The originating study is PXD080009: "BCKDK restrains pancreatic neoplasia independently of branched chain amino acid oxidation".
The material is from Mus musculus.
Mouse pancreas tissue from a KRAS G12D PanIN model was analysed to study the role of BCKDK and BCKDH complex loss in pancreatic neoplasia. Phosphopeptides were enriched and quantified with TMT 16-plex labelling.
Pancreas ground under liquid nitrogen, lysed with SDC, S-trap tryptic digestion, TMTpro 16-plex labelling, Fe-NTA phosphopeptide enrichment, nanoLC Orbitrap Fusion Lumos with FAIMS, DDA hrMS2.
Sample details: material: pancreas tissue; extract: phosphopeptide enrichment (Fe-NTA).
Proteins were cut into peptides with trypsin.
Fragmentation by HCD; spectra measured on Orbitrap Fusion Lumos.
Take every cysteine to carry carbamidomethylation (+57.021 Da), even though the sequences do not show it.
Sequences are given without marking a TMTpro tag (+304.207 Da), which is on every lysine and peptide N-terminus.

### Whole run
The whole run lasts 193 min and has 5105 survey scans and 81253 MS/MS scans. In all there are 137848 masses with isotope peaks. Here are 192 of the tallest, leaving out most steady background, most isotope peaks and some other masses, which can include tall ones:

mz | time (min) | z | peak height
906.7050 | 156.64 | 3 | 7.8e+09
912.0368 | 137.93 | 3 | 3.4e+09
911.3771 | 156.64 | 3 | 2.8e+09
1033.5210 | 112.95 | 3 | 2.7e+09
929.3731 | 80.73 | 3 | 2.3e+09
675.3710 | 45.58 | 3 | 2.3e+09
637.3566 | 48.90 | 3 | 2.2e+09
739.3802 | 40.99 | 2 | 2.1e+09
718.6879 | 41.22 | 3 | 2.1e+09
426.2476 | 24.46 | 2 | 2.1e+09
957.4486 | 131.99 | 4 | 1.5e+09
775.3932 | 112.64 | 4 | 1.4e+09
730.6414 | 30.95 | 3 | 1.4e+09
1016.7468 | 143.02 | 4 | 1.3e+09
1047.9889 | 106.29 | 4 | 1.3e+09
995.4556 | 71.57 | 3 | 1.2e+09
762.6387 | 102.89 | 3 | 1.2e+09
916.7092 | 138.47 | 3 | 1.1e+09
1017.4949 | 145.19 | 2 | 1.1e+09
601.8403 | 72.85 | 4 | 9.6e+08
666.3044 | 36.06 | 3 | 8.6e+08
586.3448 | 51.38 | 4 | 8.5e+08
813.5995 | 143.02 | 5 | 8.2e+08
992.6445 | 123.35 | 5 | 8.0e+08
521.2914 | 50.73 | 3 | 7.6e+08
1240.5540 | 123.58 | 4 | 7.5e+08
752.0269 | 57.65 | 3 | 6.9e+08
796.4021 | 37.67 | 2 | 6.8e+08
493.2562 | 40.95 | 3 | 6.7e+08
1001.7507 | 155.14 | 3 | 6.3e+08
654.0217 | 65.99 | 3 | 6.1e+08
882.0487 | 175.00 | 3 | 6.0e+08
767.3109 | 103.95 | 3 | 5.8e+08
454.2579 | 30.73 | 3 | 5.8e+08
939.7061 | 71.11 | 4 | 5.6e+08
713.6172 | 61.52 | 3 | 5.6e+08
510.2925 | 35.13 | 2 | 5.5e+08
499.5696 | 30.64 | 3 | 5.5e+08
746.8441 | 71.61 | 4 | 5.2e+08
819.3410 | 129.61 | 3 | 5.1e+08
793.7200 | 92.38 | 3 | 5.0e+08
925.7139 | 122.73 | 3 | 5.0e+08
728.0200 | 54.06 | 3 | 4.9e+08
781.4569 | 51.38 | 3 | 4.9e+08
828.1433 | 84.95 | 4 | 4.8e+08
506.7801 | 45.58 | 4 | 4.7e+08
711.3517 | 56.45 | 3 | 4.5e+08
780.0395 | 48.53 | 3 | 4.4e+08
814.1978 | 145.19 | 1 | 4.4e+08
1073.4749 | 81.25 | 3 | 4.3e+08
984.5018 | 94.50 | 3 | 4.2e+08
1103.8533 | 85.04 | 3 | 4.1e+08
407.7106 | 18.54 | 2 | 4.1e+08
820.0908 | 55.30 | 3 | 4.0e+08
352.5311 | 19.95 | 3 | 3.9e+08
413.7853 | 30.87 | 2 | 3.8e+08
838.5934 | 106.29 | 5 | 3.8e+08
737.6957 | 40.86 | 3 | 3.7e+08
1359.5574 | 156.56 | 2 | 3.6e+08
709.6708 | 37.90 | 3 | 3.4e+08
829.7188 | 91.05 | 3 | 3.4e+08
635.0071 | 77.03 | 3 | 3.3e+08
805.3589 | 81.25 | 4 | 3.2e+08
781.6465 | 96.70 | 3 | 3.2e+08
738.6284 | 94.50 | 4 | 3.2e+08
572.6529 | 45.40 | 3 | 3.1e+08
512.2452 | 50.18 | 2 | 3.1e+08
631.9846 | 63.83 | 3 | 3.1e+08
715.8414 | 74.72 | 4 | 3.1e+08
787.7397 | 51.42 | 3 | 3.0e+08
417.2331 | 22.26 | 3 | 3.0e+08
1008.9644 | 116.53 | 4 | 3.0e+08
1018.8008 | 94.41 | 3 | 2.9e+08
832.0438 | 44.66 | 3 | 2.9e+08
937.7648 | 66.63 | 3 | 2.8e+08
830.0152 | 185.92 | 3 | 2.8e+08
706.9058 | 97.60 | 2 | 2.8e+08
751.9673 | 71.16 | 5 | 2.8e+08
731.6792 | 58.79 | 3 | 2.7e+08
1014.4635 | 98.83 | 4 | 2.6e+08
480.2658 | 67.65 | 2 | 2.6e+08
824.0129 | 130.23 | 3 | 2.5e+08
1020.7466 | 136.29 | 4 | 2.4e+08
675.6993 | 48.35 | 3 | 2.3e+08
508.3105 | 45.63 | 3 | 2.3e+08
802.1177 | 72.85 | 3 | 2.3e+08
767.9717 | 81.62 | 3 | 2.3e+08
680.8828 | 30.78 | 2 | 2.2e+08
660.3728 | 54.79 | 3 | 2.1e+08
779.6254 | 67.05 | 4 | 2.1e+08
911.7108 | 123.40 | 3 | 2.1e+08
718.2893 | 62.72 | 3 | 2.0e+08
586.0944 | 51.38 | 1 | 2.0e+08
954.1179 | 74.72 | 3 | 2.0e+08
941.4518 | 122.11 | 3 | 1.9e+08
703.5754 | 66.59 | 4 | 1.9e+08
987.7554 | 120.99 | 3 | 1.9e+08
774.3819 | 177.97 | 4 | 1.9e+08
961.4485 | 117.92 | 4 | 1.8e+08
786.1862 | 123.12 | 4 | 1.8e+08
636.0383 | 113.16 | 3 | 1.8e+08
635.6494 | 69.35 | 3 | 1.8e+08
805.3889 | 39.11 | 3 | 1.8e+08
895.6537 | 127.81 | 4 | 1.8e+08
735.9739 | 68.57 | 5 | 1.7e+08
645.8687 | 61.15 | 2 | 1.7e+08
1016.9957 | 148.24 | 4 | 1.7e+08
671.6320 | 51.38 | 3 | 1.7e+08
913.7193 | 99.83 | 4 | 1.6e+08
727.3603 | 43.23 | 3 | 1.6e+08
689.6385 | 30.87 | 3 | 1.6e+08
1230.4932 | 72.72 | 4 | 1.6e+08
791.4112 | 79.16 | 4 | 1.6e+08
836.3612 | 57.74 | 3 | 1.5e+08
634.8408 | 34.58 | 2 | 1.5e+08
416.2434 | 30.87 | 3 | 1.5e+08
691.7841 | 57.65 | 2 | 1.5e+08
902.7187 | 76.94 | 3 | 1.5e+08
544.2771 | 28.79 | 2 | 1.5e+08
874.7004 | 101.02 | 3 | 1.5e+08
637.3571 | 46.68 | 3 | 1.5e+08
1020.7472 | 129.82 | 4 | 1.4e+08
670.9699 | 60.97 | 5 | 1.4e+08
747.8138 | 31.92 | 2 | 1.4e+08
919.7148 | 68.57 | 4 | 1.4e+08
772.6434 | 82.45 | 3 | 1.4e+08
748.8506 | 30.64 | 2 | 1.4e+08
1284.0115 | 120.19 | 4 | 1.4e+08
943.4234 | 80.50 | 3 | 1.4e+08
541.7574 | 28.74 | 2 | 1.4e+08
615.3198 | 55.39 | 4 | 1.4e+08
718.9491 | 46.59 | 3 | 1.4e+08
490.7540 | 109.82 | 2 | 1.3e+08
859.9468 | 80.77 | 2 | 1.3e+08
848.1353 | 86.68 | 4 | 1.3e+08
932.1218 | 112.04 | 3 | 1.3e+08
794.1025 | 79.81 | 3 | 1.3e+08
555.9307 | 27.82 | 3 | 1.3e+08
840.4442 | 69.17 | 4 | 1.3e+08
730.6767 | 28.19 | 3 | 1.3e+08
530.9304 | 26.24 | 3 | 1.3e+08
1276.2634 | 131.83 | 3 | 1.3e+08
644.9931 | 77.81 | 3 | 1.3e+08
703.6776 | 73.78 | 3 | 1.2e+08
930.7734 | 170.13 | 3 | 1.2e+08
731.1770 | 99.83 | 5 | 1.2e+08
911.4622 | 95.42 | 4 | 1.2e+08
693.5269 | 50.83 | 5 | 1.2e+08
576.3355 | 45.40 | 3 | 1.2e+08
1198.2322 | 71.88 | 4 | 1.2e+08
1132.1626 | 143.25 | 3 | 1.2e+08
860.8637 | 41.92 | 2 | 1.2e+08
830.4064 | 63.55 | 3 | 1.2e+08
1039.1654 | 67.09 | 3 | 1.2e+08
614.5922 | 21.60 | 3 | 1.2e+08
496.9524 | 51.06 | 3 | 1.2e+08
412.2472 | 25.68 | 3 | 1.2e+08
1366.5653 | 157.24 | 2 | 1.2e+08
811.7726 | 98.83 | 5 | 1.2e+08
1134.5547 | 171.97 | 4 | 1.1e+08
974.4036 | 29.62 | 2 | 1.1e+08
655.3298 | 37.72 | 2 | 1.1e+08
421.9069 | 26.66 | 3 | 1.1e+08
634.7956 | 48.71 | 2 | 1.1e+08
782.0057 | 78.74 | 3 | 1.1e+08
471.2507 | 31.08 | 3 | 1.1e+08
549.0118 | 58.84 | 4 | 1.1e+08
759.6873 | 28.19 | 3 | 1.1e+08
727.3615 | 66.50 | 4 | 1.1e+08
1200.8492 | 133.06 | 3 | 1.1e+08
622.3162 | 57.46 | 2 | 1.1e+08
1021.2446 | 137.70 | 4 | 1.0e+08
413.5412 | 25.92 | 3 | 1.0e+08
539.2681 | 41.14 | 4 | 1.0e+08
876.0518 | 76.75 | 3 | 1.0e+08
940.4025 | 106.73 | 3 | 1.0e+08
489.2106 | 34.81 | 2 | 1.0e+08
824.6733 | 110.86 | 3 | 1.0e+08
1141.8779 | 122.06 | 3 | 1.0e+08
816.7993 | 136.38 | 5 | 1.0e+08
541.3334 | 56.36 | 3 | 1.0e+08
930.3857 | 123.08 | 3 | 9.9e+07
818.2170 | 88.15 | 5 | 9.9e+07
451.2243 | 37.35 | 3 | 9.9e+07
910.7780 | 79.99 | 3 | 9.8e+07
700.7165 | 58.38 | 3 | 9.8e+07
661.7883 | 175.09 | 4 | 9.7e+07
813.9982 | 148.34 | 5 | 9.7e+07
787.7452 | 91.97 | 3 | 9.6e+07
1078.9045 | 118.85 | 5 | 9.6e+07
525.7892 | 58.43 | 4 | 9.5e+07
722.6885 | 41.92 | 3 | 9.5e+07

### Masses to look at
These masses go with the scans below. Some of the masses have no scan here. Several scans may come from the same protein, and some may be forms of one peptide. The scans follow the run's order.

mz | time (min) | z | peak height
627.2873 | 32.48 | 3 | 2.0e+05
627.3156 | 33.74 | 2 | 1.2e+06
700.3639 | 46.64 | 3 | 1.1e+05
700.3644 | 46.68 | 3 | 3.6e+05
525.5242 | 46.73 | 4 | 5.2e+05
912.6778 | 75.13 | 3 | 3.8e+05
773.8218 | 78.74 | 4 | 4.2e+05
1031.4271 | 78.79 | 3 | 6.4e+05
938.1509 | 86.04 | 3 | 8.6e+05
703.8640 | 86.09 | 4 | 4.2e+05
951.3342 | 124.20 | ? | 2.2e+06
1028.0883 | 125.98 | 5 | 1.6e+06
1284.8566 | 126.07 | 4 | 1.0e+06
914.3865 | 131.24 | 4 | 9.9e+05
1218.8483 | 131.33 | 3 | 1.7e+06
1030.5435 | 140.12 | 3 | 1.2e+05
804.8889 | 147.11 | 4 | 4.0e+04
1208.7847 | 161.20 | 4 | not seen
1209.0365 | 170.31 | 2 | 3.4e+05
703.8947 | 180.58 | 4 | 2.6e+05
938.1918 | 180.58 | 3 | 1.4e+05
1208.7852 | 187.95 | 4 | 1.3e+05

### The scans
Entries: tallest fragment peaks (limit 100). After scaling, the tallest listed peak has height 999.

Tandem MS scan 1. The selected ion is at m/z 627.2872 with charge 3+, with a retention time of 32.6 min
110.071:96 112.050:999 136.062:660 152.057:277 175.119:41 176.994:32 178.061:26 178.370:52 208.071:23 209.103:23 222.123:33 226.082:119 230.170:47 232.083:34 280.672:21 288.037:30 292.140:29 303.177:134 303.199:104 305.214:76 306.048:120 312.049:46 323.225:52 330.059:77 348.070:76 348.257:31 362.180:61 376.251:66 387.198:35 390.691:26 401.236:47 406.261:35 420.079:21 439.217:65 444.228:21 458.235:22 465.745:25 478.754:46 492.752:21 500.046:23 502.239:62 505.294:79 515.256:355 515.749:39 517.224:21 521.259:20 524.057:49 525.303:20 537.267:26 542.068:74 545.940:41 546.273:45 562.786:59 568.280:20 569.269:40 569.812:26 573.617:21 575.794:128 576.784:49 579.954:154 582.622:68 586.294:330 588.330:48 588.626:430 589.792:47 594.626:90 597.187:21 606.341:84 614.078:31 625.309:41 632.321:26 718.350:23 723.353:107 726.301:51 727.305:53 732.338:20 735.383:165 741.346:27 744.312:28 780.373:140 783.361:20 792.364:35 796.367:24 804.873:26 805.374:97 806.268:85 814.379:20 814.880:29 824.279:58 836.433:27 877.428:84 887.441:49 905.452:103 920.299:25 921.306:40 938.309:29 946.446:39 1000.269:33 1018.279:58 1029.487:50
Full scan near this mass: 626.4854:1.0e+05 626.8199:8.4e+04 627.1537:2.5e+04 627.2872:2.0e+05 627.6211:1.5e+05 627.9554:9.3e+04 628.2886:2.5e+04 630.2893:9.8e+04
Leading candidate: AETETS(ph)PGHAPDRQ [98%]
Protein: Transmembrane protein 51 (Tmem51, Q99LG1)
Fragment ions: 303.177 y2+, 515.256 y4+, 586.294 y5+, 723.353 y6+, 362.180 y6++, 780.373 y7+, 390.691 y7++, 877.428 y8+, 439.217 y8++, 376.251 b1+, 505.294 b2+, 606.341 b3+, 735.383 b4+, 836.433 b5+, 568.280 y5-H2O+, 569.269 y5-NH3+, 946.446 y9-H3PO4+, 588.330 b3-H2O+, 905.452 b6-H3PO4+, 348.257 a1+, 594.626 prec-H3PO4+++, 292.140 PGH internal, 110.071 imm. H, 305.214 tag ion

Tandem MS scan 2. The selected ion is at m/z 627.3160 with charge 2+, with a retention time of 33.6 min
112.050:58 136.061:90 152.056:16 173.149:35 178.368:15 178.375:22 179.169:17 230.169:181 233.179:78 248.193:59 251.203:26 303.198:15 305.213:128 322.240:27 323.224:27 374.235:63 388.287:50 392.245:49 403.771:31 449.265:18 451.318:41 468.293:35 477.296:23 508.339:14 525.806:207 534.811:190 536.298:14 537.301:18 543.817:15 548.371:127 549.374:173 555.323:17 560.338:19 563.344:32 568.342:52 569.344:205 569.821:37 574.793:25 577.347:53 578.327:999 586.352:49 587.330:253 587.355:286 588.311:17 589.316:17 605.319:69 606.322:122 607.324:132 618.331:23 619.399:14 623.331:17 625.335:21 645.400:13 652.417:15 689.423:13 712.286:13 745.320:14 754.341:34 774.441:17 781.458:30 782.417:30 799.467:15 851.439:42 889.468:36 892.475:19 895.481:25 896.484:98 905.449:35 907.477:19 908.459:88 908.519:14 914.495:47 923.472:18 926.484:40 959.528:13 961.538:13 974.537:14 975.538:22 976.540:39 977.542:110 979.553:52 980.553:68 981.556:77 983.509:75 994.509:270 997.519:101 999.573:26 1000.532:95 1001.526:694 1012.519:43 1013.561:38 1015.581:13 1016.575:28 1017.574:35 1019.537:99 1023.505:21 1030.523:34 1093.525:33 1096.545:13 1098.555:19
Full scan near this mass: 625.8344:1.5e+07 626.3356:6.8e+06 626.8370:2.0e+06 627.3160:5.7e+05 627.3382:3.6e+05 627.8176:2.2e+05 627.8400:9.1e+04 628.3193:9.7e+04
Leading candidate: SRPY(ph)LFS [80%]
Protein: 2-amino-3-ketobutyrate coenzyme A ligase, mitochondrial (Gcat, O88986), if the peptide is right
Fragment ions: 392.245 b1+, 645.400 b3+, 1001.526 b5+, 574.793 b6++, 983.509 b5-H2O+, 578.327 prec-H3PO4++, 305.213 tag ion

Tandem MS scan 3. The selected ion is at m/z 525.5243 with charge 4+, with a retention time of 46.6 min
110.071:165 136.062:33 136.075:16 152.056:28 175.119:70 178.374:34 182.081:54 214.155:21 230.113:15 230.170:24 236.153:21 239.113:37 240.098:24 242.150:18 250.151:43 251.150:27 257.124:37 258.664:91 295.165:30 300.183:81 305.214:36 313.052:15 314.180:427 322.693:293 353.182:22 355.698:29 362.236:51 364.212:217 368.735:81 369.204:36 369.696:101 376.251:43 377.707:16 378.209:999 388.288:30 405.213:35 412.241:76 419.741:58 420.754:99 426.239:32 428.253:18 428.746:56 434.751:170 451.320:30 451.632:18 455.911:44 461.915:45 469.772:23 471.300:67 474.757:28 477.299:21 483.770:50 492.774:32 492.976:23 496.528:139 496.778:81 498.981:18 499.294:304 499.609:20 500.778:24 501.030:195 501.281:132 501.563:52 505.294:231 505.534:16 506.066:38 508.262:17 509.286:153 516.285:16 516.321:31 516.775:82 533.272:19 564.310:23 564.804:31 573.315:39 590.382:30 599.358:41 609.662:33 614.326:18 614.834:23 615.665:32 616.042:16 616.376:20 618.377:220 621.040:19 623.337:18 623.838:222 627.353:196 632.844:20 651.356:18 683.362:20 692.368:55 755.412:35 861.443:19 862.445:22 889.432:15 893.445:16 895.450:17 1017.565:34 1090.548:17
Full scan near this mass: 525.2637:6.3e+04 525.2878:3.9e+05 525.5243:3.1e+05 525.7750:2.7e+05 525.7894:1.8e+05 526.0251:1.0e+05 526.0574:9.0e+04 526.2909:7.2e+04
Leading candidate: AEIHTQPS(ph)DKER [98%]
Protein: Uncharacterized protein (Q8BR82)
Fragment ions: 175.119 y1+, 368.735 y3++, 376.251 b1+, 505.294 b2+, 618.377 b3+, 428.746 b5++, 492.774 b6++, 1017.565 y6-H3PO4+, 509.286 y6-H3PO4++, 573.315 y7-H3PO4++, 623.838 y8-H3PO4++, 692.368 y9-H3PO4++, 419.741 b5-H2O++, 483.770 b6-H2O++, 477.299 a2+, 590.382 a3+, 501.030 prec-H3PO4++++, 110.071 imm. H, 305.214 tag ion, 501.281 prec-H3PO4++++ iso1

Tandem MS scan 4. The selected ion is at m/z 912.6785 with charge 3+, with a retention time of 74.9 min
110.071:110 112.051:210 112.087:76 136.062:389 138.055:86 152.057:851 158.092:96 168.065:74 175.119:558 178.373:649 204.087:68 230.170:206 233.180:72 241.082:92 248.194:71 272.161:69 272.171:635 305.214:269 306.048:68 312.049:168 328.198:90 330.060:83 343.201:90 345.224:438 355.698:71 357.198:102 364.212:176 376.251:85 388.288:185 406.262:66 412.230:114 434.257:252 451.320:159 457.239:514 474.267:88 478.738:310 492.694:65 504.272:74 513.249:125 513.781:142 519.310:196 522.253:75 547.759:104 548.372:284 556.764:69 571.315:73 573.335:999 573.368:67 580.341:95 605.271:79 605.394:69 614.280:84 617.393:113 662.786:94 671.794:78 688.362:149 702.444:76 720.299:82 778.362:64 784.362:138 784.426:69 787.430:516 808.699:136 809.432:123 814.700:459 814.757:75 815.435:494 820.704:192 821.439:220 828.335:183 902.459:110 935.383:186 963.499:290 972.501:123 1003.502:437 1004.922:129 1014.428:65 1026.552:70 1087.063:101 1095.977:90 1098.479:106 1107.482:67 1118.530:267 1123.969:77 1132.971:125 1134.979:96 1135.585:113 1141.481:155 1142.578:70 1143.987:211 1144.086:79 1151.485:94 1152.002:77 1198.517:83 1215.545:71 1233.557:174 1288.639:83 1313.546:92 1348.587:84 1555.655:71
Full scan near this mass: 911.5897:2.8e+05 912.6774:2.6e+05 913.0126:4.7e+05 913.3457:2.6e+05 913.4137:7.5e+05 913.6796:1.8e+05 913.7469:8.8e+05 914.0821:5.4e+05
Leading candidate: EHRCS(ph)S(ph)S(ph)DDDTDVDVEGLR [98%]
Protein: Pre-B-cell leukemia transcription factor-interacting protein 1 (Pbxip1, Q3TVI8)
Fragment ions: 175.119 y1+, 345.224 y3+, 474.267 y4+, 573.335 y5+, 688.362 y6+, 787.430 y7+, 902.459 y8+, 1003.502 y9+, 1118.530 y10+, 1233.557 y11+, 1348.587 y12+, 434.257 b1+, 571.315 b2+, 364.212 b3++, 158.092 y1-NH3+, 328.198 y3-NH3+, 457.239 y4-NH3+, 1215.545 y11-H2O+, 355.698 b3-NH3++, 478.738 b5-H3PO4++, 406.262 a1+, 110.071 imm. H, 112.087 imm. R-NH3, 305.214 tag ion

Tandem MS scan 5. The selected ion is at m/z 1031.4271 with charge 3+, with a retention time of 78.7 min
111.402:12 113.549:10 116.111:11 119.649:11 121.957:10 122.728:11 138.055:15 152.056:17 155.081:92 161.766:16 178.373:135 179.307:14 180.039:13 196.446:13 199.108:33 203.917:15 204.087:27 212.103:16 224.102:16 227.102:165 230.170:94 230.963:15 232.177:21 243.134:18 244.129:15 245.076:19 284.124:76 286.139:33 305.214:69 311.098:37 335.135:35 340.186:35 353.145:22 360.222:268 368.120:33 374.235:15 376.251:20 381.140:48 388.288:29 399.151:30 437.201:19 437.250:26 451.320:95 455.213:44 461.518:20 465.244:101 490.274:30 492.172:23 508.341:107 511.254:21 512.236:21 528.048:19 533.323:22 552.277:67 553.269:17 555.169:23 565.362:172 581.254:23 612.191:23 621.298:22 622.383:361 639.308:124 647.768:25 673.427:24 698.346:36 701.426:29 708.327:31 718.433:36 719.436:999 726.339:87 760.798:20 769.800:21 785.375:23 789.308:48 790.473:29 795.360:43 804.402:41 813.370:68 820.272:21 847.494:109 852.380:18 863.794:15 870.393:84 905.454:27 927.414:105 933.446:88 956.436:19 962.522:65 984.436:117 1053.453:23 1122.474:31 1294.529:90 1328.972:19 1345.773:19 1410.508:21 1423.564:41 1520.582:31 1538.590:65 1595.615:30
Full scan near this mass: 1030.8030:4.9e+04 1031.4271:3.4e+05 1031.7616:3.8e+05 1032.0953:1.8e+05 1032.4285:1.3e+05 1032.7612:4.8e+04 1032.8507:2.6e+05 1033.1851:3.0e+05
Leading candidate: CSSSSGGGS(ph)S(ph)GDEDGPELDGAPGGGK [99%]
Protein: Protein RCC2 (Rcc2, Q8BK67)
Fragment ions: 451.320 y1+, 508.341 y2+, 565.362 y3+, 622.383 y4+, 719.436 y5+, 360.222 y5++, 790.473 y6+, 847.494 y7+, 962.522 y8+, 465.244 b1+, 552.277 b2+, 639.308 b3+, 726.339 b4+, 813.370 b5+, 870.393 b6+, 927.414 b7+, 984.436 b8+, 621.298 b3-H2O+, 708.327 b4-H2O+, 795.360 b5-H2O+, 852.380 b6-H2O+, 1053.453 b9-H3PO4+, 437.250 a1+, 698.346 a4+, 785.375 a5+, 956.436 a8+, 155.081 GP internal, 199.108 PE-CO internal, 212.103 PGG internal, 227.102 PE internal, 243.134 EL internal, 245.076 DE internal, 284.124 GPE internal, 286.139 LDG internal, 340.186 PEL internal, 399.151 EDGP internal, 455.213 PELD internal, 512.236 PELDG internal, 305.214 tag ion

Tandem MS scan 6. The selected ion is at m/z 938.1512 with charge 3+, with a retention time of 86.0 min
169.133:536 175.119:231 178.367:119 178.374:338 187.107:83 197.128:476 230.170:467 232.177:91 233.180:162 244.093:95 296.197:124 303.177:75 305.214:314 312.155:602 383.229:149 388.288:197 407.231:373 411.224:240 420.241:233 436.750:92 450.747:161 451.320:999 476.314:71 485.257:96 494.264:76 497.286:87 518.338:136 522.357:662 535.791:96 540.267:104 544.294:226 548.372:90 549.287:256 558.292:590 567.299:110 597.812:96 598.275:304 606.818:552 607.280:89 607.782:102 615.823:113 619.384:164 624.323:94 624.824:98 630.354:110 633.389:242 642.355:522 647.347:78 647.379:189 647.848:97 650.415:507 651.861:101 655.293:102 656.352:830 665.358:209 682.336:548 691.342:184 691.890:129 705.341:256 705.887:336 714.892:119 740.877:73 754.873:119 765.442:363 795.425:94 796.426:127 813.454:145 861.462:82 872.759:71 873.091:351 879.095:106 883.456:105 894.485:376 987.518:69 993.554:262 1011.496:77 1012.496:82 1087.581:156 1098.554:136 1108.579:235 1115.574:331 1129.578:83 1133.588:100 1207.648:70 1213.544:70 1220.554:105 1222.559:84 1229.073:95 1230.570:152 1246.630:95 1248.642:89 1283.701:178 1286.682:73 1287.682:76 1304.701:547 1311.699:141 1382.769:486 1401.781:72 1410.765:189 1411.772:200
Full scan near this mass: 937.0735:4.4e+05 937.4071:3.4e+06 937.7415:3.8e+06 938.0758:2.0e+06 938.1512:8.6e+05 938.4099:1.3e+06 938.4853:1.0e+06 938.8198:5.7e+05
Leading candidate: GREPS(ph)SSQPVVPVDVEDQAK [95%]
Protein: Pre-B-cell leukemia transcription factor-interacting protein 1 (Pbxip1, Q3TVI8)
Fragment ions: 451.320 y1+, 522.357 y2+, 650.415 y3+, 765.442 y4+, 383.229 y4++, 894.485 y5+, 993.554 y6+, 1108.579 y7+, 1207.648 y8+, 1304.701 y9+, 518.338 b2+, 647.379 b3+, 1213.544 b8+, 607.280 b8++, 705.341 b10++, 754.873 b11++, 633.389 y3-NH3+, 1286.682 y9-H2O+, 1287.682 y9-NH3+, 630.354 b3-NH3+, 813.454 b5-H3PO4+, 407.231 b5-H3PO4++, 450.747 b6-H3PO4++, 987.518 b7-H3PO4+, 494.264 b7-H3PO4++, 1115.574 b8-H3PO4+, 558.292 b8-H3PO4++, 598.275 b8-H2O++, 606.818 b9-H3PO4++, 1311.699 b10-H3PO4+, 656.352 b10-H3PO4++, 1410.765 b11-H3PO4+, 705.887 b11-H3PO4++, 861.462 b14-H3PO4++, 619.384 a3+, 169.133 PV-CO internal, 197.128 PV internal, 244.093 DQ internal, 296.197 PVV internal, 312.155 PVD internal, 411.224 VPVD internal, 540.267 PVDVE internal, 655.293 PVDVED internal, 305.214 tag ion, 607.782 b8++ iso1, 1411.772 b11-H3PO4+ iso1

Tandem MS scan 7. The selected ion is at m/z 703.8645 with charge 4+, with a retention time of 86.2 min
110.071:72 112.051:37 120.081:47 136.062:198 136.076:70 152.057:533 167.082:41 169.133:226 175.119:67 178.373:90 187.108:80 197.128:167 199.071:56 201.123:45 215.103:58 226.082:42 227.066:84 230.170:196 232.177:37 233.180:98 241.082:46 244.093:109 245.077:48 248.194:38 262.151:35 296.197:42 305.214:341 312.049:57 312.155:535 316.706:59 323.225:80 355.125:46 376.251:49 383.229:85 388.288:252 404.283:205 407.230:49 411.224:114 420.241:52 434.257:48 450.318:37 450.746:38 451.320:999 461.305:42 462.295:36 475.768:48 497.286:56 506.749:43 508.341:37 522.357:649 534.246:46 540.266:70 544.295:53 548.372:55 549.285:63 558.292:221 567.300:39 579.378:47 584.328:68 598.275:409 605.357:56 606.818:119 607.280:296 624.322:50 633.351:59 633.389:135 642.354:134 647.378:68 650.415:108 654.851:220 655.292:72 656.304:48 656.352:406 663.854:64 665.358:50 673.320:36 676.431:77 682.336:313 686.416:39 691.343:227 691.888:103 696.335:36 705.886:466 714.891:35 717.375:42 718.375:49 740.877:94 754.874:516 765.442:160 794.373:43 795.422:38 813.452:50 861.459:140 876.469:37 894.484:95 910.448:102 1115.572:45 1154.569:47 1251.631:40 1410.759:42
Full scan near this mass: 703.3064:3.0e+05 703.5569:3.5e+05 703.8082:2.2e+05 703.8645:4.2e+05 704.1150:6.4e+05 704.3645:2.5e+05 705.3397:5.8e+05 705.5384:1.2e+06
Same neutral mass as scan 6, at another charge and at about the same time. The peaks in common include that scan's b8++, b11++, y1+, y2+, y3+, y4+, y4++ and y5+.
Leading candidate: GREPS(ph)SSQPVVPVDVEDQAK [90%]; alternatively GREPSS(ph)SQPVVPVDVEDQAK [10%]
The doubt is over which residue is modified.
Protein: Pre-B-cell leukemia transcription factor-interacting protein 1 (Pbxip1, Q3TVI8)
Fragment ions for the first candidate: 451.320 y1+, 522.357 y2+, 650.415 y3+, 765.442 y4+, 383.229 y4++, 894.484 y5+, 647.378 b3+, 607.280 b8++, 754.874 b11++, 910.448 b14++, 633.389 y3-NH3+, 876.469 y5-H2O+, 813.452 b5-H3PO4+, 407.230 b5-H3PO4++, 450.746 b6-H3PO4++, 534.246 b7-H2O++, 1115.572 b8-H3PO4+, 558.292 b8-H3PO4++, 598.275 b8-H2O++, 606.818 b9-H3PO4++, 656.352 b10-H3PO4++, 696.335 b10-H2O++, 1410.759 b11-H3PO4+, 705.886 b11-H3PO4++, 861.459 b14-H3PO4++, 169.133 PV-CO internal, 187.108 VD-CO internal, 197.128 PV internal, 215.103 VD internal, 227.066 ED-H2O internal, 244.093 DQ internal, 245.077 ED internal, 296.197 PVV internal, 312.155 PVD internal, 411.224 VPVD internal, 540.266 PVDVE internal, 655.292 PVDVED internal, 305.214 tag ion

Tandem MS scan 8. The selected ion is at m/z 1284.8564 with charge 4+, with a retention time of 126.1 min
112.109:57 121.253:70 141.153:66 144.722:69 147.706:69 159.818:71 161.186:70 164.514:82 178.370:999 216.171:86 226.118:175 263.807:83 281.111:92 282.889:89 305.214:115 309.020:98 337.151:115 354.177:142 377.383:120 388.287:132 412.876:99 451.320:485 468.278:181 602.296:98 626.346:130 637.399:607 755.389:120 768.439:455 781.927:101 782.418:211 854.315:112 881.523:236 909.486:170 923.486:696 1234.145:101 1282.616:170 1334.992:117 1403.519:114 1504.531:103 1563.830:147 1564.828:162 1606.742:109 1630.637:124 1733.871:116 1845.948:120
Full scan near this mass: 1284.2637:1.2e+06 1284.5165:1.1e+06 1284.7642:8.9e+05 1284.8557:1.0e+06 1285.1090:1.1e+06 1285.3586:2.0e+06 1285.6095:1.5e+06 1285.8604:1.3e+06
Leading candidate: YGTELNQGDMKPPSYDS(ph)DEGNETEVQPQQNSQLMWK [35%]; alternatively YGTELNQGDMKPPS(ph)YDSDEGNETEVQPQQNSQLMWK [35%]; alternatively YGTELNQGDMKPPSYDSDEGNET(ph)EVQPQQNSQLMWK [15%]
The doubt is over which residue is modified.
Protein: Striatin (Strn, O55106)
Fragment ions for the first candidate: 451.320 y1+, 637.399 y2+, 768.439 y3+, 881.523 y4+, 1563.830 y10+, 782.418 y10++, 468.278 b1+, 626.346 b3+, 755.389 b4+, 1282.616 b9+, 923.486 b11++, 226.118 QP internal, 354.177 QPQ internal, 305.214 tag ion, 1564.828 y10+ iso1

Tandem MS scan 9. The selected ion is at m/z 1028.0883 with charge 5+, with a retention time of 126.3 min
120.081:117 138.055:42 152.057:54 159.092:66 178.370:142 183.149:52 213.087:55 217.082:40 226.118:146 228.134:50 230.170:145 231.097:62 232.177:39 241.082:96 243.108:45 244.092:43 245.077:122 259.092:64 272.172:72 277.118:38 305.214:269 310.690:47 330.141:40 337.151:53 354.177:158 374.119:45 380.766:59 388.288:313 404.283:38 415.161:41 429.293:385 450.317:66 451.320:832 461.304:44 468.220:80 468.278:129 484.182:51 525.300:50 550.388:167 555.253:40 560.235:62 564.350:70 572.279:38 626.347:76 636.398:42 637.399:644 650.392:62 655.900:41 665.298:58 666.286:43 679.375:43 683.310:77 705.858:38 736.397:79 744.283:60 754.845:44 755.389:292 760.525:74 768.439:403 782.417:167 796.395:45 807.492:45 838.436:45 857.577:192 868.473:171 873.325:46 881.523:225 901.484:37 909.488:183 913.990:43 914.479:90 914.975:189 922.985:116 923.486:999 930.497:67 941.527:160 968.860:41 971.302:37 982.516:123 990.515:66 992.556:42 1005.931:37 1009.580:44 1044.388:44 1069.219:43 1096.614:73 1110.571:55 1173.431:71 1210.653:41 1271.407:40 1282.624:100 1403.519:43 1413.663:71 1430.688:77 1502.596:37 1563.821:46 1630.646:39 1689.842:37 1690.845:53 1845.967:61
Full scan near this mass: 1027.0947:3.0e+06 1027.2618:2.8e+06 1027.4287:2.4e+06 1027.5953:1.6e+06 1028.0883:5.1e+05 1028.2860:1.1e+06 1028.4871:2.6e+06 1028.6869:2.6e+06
Leading candidate: YGTELNQGDMKPPSYDS(ph)DEGNETEVQPQQNSQLMWK [35%]; alternatively YGTELNQGDMKPPS(ph)YDSDEGNETEVQPQQNSQLMWK [35%]; alternatively YGTELNQGDMKPPSYDSDEGNET(ph)EVQPQQNSQLMWK [20%]; alternatively YGTELNQGDMKPPSY(ph)DSDEGNETEVQPQQNSQLMWK [10%]
The doubt is over which residue is modified.
Protein: Striatin (Strn, O55106)
Fragment ions for the first candidate: 451.320 y1+, 637.399 y2+, 768.439 y3+, 881.523 y4+, 1009.580 y5+, 1096.614 y6+, 1210.653 y7+, 1563.821 y10+, 782.417 y10++, 468.278 b1+, 525.300 b2+, 626.347 b3+, 755.389 b4+, 868.473 b5+, 982.516 b6+, 1110.571 b7+, 1282.624 b9+, 1413.663 b10+, 1845.967 b11+, 923.486 b11++, 310.690 y2-NH3++, 992.556 y5-NH3+, 914.479 b11-H2O++, 914.975 b11-NH3++, 213.087 TE-H2O internal, 217.082 DE-CO internal, 226.118 QP internal, 228.134 LN internal, 231.097 TE internal, 243.108 NQ internal, 244.092 NE internal, 245.077 DE internal, 330.141 QNS internal, 354.177 QPQ internal, 468.220 PQQN internal, 555.253 PQQNS internal, 560.235 PPSYD internal, 564.350 MK internal, 679.375 DMK internal, 683.310 PQQNSQ internal, 736.397 GDMK internal, 159.092 imm. W, 305.214 tag ion

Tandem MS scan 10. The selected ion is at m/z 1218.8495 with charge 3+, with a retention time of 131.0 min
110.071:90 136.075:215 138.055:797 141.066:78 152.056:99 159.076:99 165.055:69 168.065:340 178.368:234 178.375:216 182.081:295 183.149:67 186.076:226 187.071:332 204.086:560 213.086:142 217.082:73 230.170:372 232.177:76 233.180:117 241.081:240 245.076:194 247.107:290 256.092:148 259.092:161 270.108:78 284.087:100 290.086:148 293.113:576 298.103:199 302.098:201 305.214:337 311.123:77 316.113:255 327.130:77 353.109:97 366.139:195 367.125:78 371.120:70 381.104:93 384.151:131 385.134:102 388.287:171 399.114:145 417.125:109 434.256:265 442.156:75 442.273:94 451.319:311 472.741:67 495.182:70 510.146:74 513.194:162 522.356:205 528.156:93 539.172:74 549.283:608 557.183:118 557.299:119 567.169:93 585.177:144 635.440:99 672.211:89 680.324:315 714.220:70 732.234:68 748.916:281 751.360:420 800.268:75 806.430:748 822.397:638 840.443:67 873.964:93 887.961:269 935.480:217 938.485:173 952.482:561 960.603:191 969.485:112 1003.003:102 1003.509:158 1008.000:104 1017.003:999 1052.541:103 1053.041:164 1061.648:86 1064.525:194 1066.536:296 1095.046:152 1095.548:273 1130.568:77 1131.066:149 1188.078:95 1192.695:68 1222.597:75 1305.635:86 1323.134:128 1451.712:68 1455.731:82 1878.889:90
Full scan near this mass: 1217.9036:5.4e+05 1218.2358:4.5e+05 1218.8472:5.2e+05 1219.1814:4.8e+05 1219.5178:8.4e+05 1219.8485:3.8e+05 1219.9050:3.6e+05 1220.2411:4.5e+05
Leading candidate: EDMAALEKDYEEVGADS(ph)AEGDDEGEEY [99%]
Protein: Tubulin alpha-1C chain (Tuba1c, P68373)
Fragment ions: 182.081 y1+, 311.123 y2+, 434.256 b1+, 549.283 b2+, 680.324 b3+, 751.360 b4+, 822.397 b5+, 935.480 b6+, 1064.525 b7+, 748.916 b8++, 806.430 b9++, 887.961 b10++, 952.482 b11++, 1017.003 b12++, 1066.536 b13++, 1095.046 b14++, 1130.568 b15++, 1188.078 b16++, 293.113 y2-H2O+, 1008.000 b12-H2O++, 1222.597 b17-H3PO4++, 284.087 EGD-H2O internal, 298.103 EGE-H2O internal, 302.098 EGD internal, 316.113 EGE internal, 417.125 EGDD internal, 840.443 EKDY internal, 136.075 imm. Y, 305.214 tag ion, 1095.548 b14++ iso1, 1131.066 b15++ iso1

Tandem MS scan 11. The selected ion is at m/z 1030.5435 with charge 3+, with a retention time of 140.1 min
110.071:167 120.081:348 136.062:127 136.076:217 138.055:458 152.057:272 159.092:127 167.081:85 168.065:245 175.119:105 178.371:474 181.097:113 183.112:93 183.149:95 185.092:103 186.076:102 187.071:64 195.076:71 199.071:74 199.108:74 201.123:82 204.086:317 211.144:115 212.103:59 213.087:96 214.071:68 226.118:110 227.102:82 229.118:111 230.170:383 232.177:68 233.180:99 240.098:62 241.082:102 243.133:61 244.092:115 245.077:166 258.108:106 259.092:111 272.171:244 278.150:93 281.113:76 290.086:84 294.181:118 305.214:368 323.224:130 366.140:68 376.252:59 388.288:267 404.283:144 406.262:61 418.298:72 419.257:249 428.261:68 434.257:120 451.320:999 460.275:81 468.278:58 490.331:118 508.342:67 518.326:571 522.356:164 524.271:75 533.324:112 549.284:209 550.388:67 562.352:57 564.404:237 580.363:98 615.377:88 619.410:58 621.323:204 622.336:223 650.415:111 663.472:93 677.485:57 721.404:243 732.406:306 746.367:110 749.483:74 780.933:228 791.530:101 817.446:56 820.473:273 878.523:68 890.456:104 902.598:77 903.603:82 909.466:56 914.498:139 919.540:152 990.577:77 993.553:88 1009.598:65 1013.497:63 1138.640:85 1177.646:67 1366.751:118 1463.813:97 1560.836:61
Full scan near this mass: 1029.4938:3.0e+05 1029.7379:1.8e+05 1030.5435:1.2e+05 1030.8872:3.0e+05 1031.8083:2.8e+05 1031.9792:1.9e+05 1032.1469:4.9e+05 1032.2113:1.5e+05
Leading candidate: NVPPPSIEPLT(ph)PPPLYDEVQAK [85%]
Protein: Transmembrane protein 51 (Tmem51, Q99LG1)
Fragment ions: 451.320 y1+, 522.356 y2+, 650.415 y3+, 749.483 y4+, 878.523 y5+, 993.553 y6+, 1366.751 y9+, 1463.813 y10+, 732.406 y10++, 780.933 y11++, 419.257 b1+, 518.326 b2+, 615.377 b3+, 1009.598 b7+, 1138.640 b8+, 490.331 a2+, 294.181 VPP internal, 524.271 PPSIE internal, 621.323 PPPSIE internal, 136.076 imm. Y, 305.214 tag ion

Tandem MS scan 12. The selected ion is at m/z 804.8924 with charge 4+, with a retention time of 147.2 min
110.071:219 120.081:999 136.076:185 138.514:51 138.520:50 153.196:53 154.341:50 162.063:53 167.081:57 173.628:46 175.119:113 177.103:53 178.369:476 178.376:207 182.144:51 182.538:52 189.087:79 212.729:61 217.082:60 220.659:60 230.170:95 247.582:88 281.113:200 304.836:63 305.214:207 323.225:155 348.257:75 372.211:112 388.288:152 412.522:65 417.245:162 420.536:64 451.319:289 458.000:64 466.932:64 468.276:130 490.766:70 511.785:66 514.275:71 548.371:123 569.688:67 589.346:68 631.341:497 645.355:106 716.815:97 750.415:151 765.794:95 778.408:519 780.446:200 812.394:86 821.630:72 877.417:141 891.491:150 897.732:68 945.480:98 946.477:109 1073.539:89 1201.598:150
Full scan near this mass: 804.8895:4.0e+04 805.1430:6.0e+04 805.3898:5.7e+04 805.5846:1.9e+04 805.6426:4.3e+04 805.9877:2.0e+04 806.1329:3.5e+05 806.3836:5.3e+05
Leading candidate: YYFLSEEVEEGDHLQQHYLDLER [99%]
Protein: Protein Hook homolog 2 (Hook2, Q7TMK6)
Fragment ions: 175.119 y1+, 417.245 y3+, 645.355 y5+, 945.480 y7+, 1073.539 y8+, 1201.598 y9+, 812.394 y13++, 468.276 b1+, 631.341 b2+, 778.408 b3+, 891.491 b4+, 750.415 a3+, 189.087 SE-CO internal, 217.082 SE internal, 110.071 imm. H, 120.081 imm. F, 136.076 imm. Y, 305.214 tag ion, 946.477 y7+ iso1

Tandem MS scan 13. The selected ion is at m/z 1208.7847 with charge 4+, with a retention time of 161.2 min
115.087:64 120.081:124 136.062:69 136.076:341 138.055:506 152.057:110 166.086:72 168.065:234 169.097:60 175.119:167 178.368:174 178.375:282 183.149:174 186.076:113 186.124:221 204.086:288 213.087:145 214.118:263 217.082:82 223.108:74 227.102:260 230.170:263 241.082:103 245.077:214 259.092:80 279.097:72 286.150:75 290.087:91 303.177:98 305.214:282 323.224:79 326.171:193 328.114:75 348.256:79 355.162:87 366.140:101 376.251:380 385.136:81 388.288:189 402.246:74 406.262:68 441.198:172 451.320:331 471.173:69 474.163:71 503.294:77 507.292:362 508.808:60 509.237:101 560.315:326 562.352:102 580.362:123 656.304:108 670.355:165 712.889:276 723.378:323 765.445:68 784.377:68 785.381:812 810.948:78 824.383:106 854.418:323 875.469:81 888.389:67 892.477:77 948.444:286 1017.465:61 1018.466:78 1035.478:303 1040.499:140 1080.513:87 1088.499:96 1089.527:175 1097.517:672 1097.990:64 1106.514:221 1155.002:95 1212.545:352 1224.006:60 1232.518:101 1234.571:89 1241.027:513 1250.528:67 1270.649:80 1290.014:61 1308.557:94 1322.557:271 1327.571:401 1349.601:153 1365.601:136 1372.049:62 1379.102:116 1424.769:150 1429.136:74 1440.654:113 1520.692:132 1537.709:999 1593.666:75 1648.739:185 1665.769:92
Leading candidate: AMYDYSAQDEDEVS(ph)FRDGDYIVNVQPIDDGWMYGTVQR [99%]
Protein: LIM zinc-binding domain-containing Nebulette (Nebl, Q9DC07)
Fragment ions: 175.119 y1+, 303.177 y2+, 402.246 y3+, 503.294 y4+, 560.315 y5+, 723.378 y6+, 854.418 y7+, 1040.499 y8+, 1097.517 y9+, 1212.545 y10+, 1327.571 y11+, 1440.654 y12+, 1537.709 y13+, 1665.769 y14+, 376.251 b1+, 507.292 b2+, 670.355 b3+, 785.381 b4+, 948.444 b5+, 1035.478 b6+, 1106.514 b7+, 1234.571 b8+, 1349.601 b9+, 1593.666 b11+, 1290.014 b19++, 286.150 y2-NH3+, 1520.692 y13-NH3+, 1648.739 y14-NH3+, 824.383 y14-H2O++, 1017.465 b6-H2O+, 1088.499 b7-H2O+, 1155.002 b17-H3PO4++, 1241.027 b19-H3PO4++, 1322.557 b20-H3PO4++, 1379.102 b21-H3PO4++, 348.256 a1+, 186.124 VN-CO internal, 214.118 VN internal, 217.082 DE-CO internal, 245.077 DE internal, 279.097 YD internal, 326.171 PID internal, 441.198 PIDD internal, 471.173 S(ph)FR internal, 474.163 DDGW internal, 120.081 imm. F, 136.076 imm. Y, 305.214 tag ion

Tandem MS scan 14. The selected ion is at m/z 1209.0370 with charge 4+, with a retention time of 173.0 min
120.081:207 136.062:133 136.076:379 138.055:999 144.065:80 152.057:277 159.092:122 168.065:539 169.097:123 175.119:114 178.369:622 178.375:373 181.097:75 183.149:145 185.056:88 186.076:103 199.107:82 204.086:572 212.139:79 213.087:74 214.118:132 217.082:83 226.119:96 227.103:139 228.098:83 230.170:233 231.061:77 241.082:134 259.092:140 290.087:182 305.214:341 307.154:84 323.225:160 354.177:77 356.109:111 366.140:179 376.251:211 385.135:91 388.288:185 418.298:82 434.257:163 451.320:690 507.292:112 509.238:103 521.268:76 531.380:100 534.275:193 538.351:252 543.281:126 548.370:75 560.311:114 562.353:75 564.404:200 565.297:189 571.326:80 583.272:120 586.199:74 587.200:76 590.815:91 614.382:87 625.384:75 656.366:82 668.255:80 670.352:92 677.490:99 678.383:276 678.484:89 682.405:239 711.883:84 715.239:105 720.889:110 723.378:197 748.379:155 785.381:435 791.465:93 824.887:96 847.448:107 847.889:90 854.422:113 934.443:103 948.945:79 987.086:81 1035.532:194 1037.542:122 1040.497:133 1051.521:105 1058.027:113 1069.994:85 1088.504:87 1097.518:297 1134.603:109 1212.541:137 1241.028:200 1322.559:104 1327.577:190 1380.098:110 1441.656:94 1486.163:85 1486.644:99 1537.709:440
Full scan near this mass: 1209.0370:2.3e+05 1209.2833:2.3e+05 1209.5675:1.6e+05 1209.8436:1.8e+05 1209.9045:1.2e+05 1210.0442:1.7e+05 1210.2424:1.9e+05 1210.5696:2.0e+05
Leading candidate: AMYDYS(ph)AQDEDEVSFRDGDYIVNVQPIDDGWMYGTVQR with an M+1 precursor [85%]
Protein: LIM zinc-binding domain-containing Nebulette (Nebl, Q9DC07)
Fragment ions: 175.119 y1+, 560.311 y5+, 723.378 y6+, 854.422 y7+, 1040.497 y8+, 1097.518 y9+, 1212.541 y10+, 1327.577 y11+, 1537.709 y13+, 376.251 b1+, 507.292 b2+, 670.352 b3+, 785.381 b4+, 1088.504 b7-H3PO4+, 1241.028 b19-H3PO4++, 1322.559 b20-H3PO4++, 120.081 imm. F, 136.076 imm. Y, 159.092 imm. W, 305.214 tag ion

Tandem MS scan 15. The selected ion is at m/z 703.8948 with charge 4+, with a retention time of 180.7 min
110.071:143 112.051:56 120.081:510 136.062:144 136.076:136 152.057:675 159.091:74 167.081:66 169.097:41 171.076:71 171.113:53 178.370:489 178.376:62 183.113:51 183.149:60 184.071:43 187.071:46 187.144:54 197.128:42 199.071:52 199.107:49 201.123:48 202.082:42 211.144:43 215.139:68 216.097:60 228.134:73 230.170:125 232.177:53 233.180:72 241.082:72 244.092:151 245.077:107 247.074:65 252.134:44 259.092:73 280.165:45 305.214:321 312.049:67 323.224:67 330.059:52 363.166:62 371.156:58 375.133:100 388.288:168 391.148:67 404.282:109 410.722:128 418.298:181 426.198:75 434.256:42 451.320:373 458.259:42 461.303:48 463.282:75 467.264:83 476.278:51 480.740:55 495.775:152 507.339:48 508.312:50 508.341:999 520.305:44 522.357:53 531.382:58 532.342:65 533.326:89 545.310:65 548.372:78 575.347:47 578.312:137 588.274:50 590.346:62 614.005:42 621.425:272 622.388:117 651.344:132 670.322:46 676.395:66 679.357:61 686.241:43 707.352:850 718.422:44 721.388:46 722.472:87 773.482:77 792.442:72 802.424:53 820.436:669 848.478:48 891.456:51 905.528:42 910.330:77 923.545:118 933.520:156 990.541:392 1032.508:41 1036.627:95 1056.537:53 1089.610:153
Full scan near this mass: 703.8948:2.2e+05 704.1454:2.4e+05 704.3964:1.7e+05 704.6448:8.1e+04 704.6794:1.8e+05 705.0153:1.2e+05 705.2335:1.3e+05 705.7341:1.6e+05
Leading candidate: GTDELLGVMDQVTIINSTLGK [99%]
Protein: 2-amino-3-ketobutyrate coenzyme A ligase, mitochondrial (Gcat, O88986)
Fragment ions: 451.320 y1+, 508.341 y2+, 621.425 y3+, 722.472 y4+, 923.545 y6+, 1036.627 y7+, 463.282 b2+, 578.312 b3+, 707.352 b4+, 820.436 b5+, 933.520 b6+, 990.541 b7+, 1089.610 b8+, 905.528 y6-H2O+, 802.424 b5-H2O+, 679.357 a4+, 792.442 a5+, 375.133 MDQ internal, 305.214 tag ion

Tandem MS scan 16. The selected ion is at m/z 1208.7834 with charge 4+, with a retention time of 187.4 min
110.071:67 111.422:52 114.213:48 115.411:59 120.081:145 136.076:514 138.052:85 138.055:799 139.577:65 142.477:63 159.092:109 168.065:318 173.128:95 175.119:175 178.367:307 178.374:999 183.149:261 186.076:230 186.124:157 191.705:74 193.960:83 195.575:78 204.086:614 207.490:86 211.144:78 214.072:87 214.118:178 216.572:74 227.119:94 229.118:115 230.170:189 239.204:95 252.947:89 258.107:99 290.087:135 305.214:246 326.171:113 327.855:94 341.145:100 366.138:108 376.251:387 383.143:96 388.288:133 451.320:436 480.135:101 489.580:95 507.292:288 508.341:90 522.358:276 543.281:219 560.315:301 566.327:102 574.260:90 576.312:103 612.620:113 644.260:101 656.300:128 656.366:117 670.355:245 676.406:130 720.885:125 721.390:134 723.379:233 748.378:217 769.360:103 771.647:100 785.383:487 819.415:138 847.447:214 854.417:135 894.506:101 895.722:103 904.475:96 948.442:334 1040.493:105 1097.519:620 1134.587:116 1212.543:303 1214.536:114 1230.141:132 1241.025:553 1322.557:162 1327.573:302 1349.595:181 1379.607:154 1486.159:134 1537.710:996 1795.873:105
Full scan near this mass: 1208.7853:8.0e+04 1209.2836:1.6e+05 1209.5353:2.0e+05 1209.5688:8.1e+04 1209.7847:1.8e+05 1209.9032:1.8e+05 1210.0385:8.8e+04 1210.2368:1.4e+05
Leading candidate: AMYDYSAQDEDEVS(ph)FRDGDYIVNVQPIDDGWMYGTVQR [50%]; alternatively AMYDYS(ph)AQDEDEVSFRDGDYIVNVQPIDDGWMYGTVQR [40%]
The doubt is over which residue is modified.
Protein: LIM zinc-binding domain-containing Nebulette (Nebl, Q9DC07)
Fragment ions for the first candidate: 175.119 y1+, 560.315 y5+, 723.379 y6+, 854.417 y7+, 1040.493 y8+, 1097.519 y9+, 1212.543 y10+, 1327.573 y11+, 1537.710 y13+, 769.360 y13++, 376.251 b1+, 507.292 b2+, 670.355 b3+, 785.383 b4+, 948.442 b5+, 1349.595 b9+, 1241.025 b19-H3PO4++, 1322.557 b20-H3PO4++, 326.171 PID internal, 120.081 imm. F, 136.076 imm. Y, 159.092 imm. W, 305.214 tag ion

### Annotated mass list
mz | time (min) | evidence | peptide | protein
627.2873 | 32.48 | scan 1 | AETETS(ph)PGHAPDRQ | Tmem51
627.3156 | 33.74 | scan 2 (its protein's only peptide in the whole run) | SRPY(ph)LFS (uncertain) | Gcat, if the peptide is right (rests on one peptide)
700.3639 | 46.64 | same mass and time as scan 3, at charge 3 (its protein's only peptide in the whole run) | AEIHTQPS(ph)DKER | Uncharacterized protein (Q8BR82) (rests on one peptide)
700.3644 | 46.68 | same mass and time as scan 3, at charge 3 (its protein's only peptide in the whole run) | AEIHTQPS(ph)DKER | Uncharacterized protein (Q8BR82) (rests on one peptide)
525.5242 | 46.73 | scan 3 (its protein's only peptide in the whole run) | AEIHTQPS(ph)DKER | Uncharacterized protein (Q8BR82) (rests on one peptide)
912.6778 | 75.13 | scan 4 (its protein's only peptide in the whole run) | EHRCS(ph)S(ph)S(ph)DDDTDVDVEGLR | Pbxip1 (rests on one peptide)
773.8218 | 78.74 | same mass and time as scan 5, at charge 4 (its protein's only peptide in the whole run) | CSSSSGGGS(ph)S(ph)GDEDGPELDGAPGGGK | Rcc2 (rests on one peptide)
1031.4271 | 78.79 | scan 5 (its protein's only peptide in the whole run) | CSSSSGGGS(ph)S(ph)GDEDGPELDGAPGGGK | Rcc2 (rests on one peptide)
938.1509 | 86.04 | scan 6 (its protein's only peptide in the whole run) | GREPS(ph)SSQPVVPVDVEDQAK | Pbxip1 (rests on one peptide)
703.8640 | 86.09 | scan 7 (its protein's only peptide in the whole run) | GREPS(ph)SSQPVVPVDVEDQAK (site uncertain) | Pbxip1 (rests on one peptide)
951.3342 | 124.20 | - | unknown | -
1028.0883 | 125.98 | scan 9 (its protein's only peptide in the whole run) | YGTELNQGDMKPPSYDS(ph)DEGNETEVQPQQNSQLMWK (site uncertain) | Strn (rests on one peptide)
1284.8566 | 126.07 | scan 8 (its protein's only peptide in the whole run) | YGTELNQGDMKPPSYDS(ph)DEGNETEVQPQQNSQLMWK (site uncertain) | Strn (rests on one peptide)
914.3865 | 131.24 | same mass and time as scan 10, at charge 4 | EDMAALEKDYEEVGADS(ph)AEGDDEGEEY | Tuba1c
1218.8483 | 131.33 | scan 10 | EDMAALEKDYEEVGADS(ph)AEGDDEGEEY | Tuba1c
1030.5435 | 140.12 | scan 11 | NVPPPSIEPLT(ph)PPPLYDEVQAK | Tmem51
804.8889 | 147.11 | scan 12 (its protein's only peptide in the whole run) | YYFLSEEVEEGDHLQQHYLDLER | Hook2 (rests on one peptide)
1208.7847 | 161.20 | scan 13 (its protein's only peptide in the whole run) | AMYDYSAQDEDEVS(ph)FRDGDYIVNVQPIDDGWMYGTVQR | Nebl (rests on one peptide)
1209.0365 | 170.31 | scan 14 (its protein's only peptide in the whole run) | AMYDYS(ph)AQDEDEVSFRDGDYIVNVQPIDDGWMYGTVQR with an M+1 precursor | Nebl (rests on one peptide)
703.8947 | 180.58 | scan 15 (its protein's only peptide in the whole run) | GTDELLGVMDQVTIINSTLGK | Gcat (rests on one peptide)
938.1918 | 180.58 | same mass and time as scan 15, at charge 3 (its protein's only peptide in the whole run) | GTDELLGVMDQVTIINSTLGK | Gcat (rests on one peptide)
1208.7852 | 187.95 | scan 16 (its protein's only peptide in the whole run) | AMYDYSAQDEDEVS(ph)FRDGDYIVNVQPIDDGWMYGTVQR (site uncertain) | Nebl (rests on one peptide)

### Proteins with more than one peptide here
- Scans 1 and 11: 2 peptides of Transmembrane protein 51 (Tmem51, Q99LG1). These scans cover residues 173-186 and 220-241 of its 249 residues.
- Scans 4, 6 and 7: 2 peptides of Pre-B-cell leukemia transcription factor-interacting protein 1 (Pbxip1, Q3TVI8). These scans cover residues 138-156 and 160-179 of its 727 residues.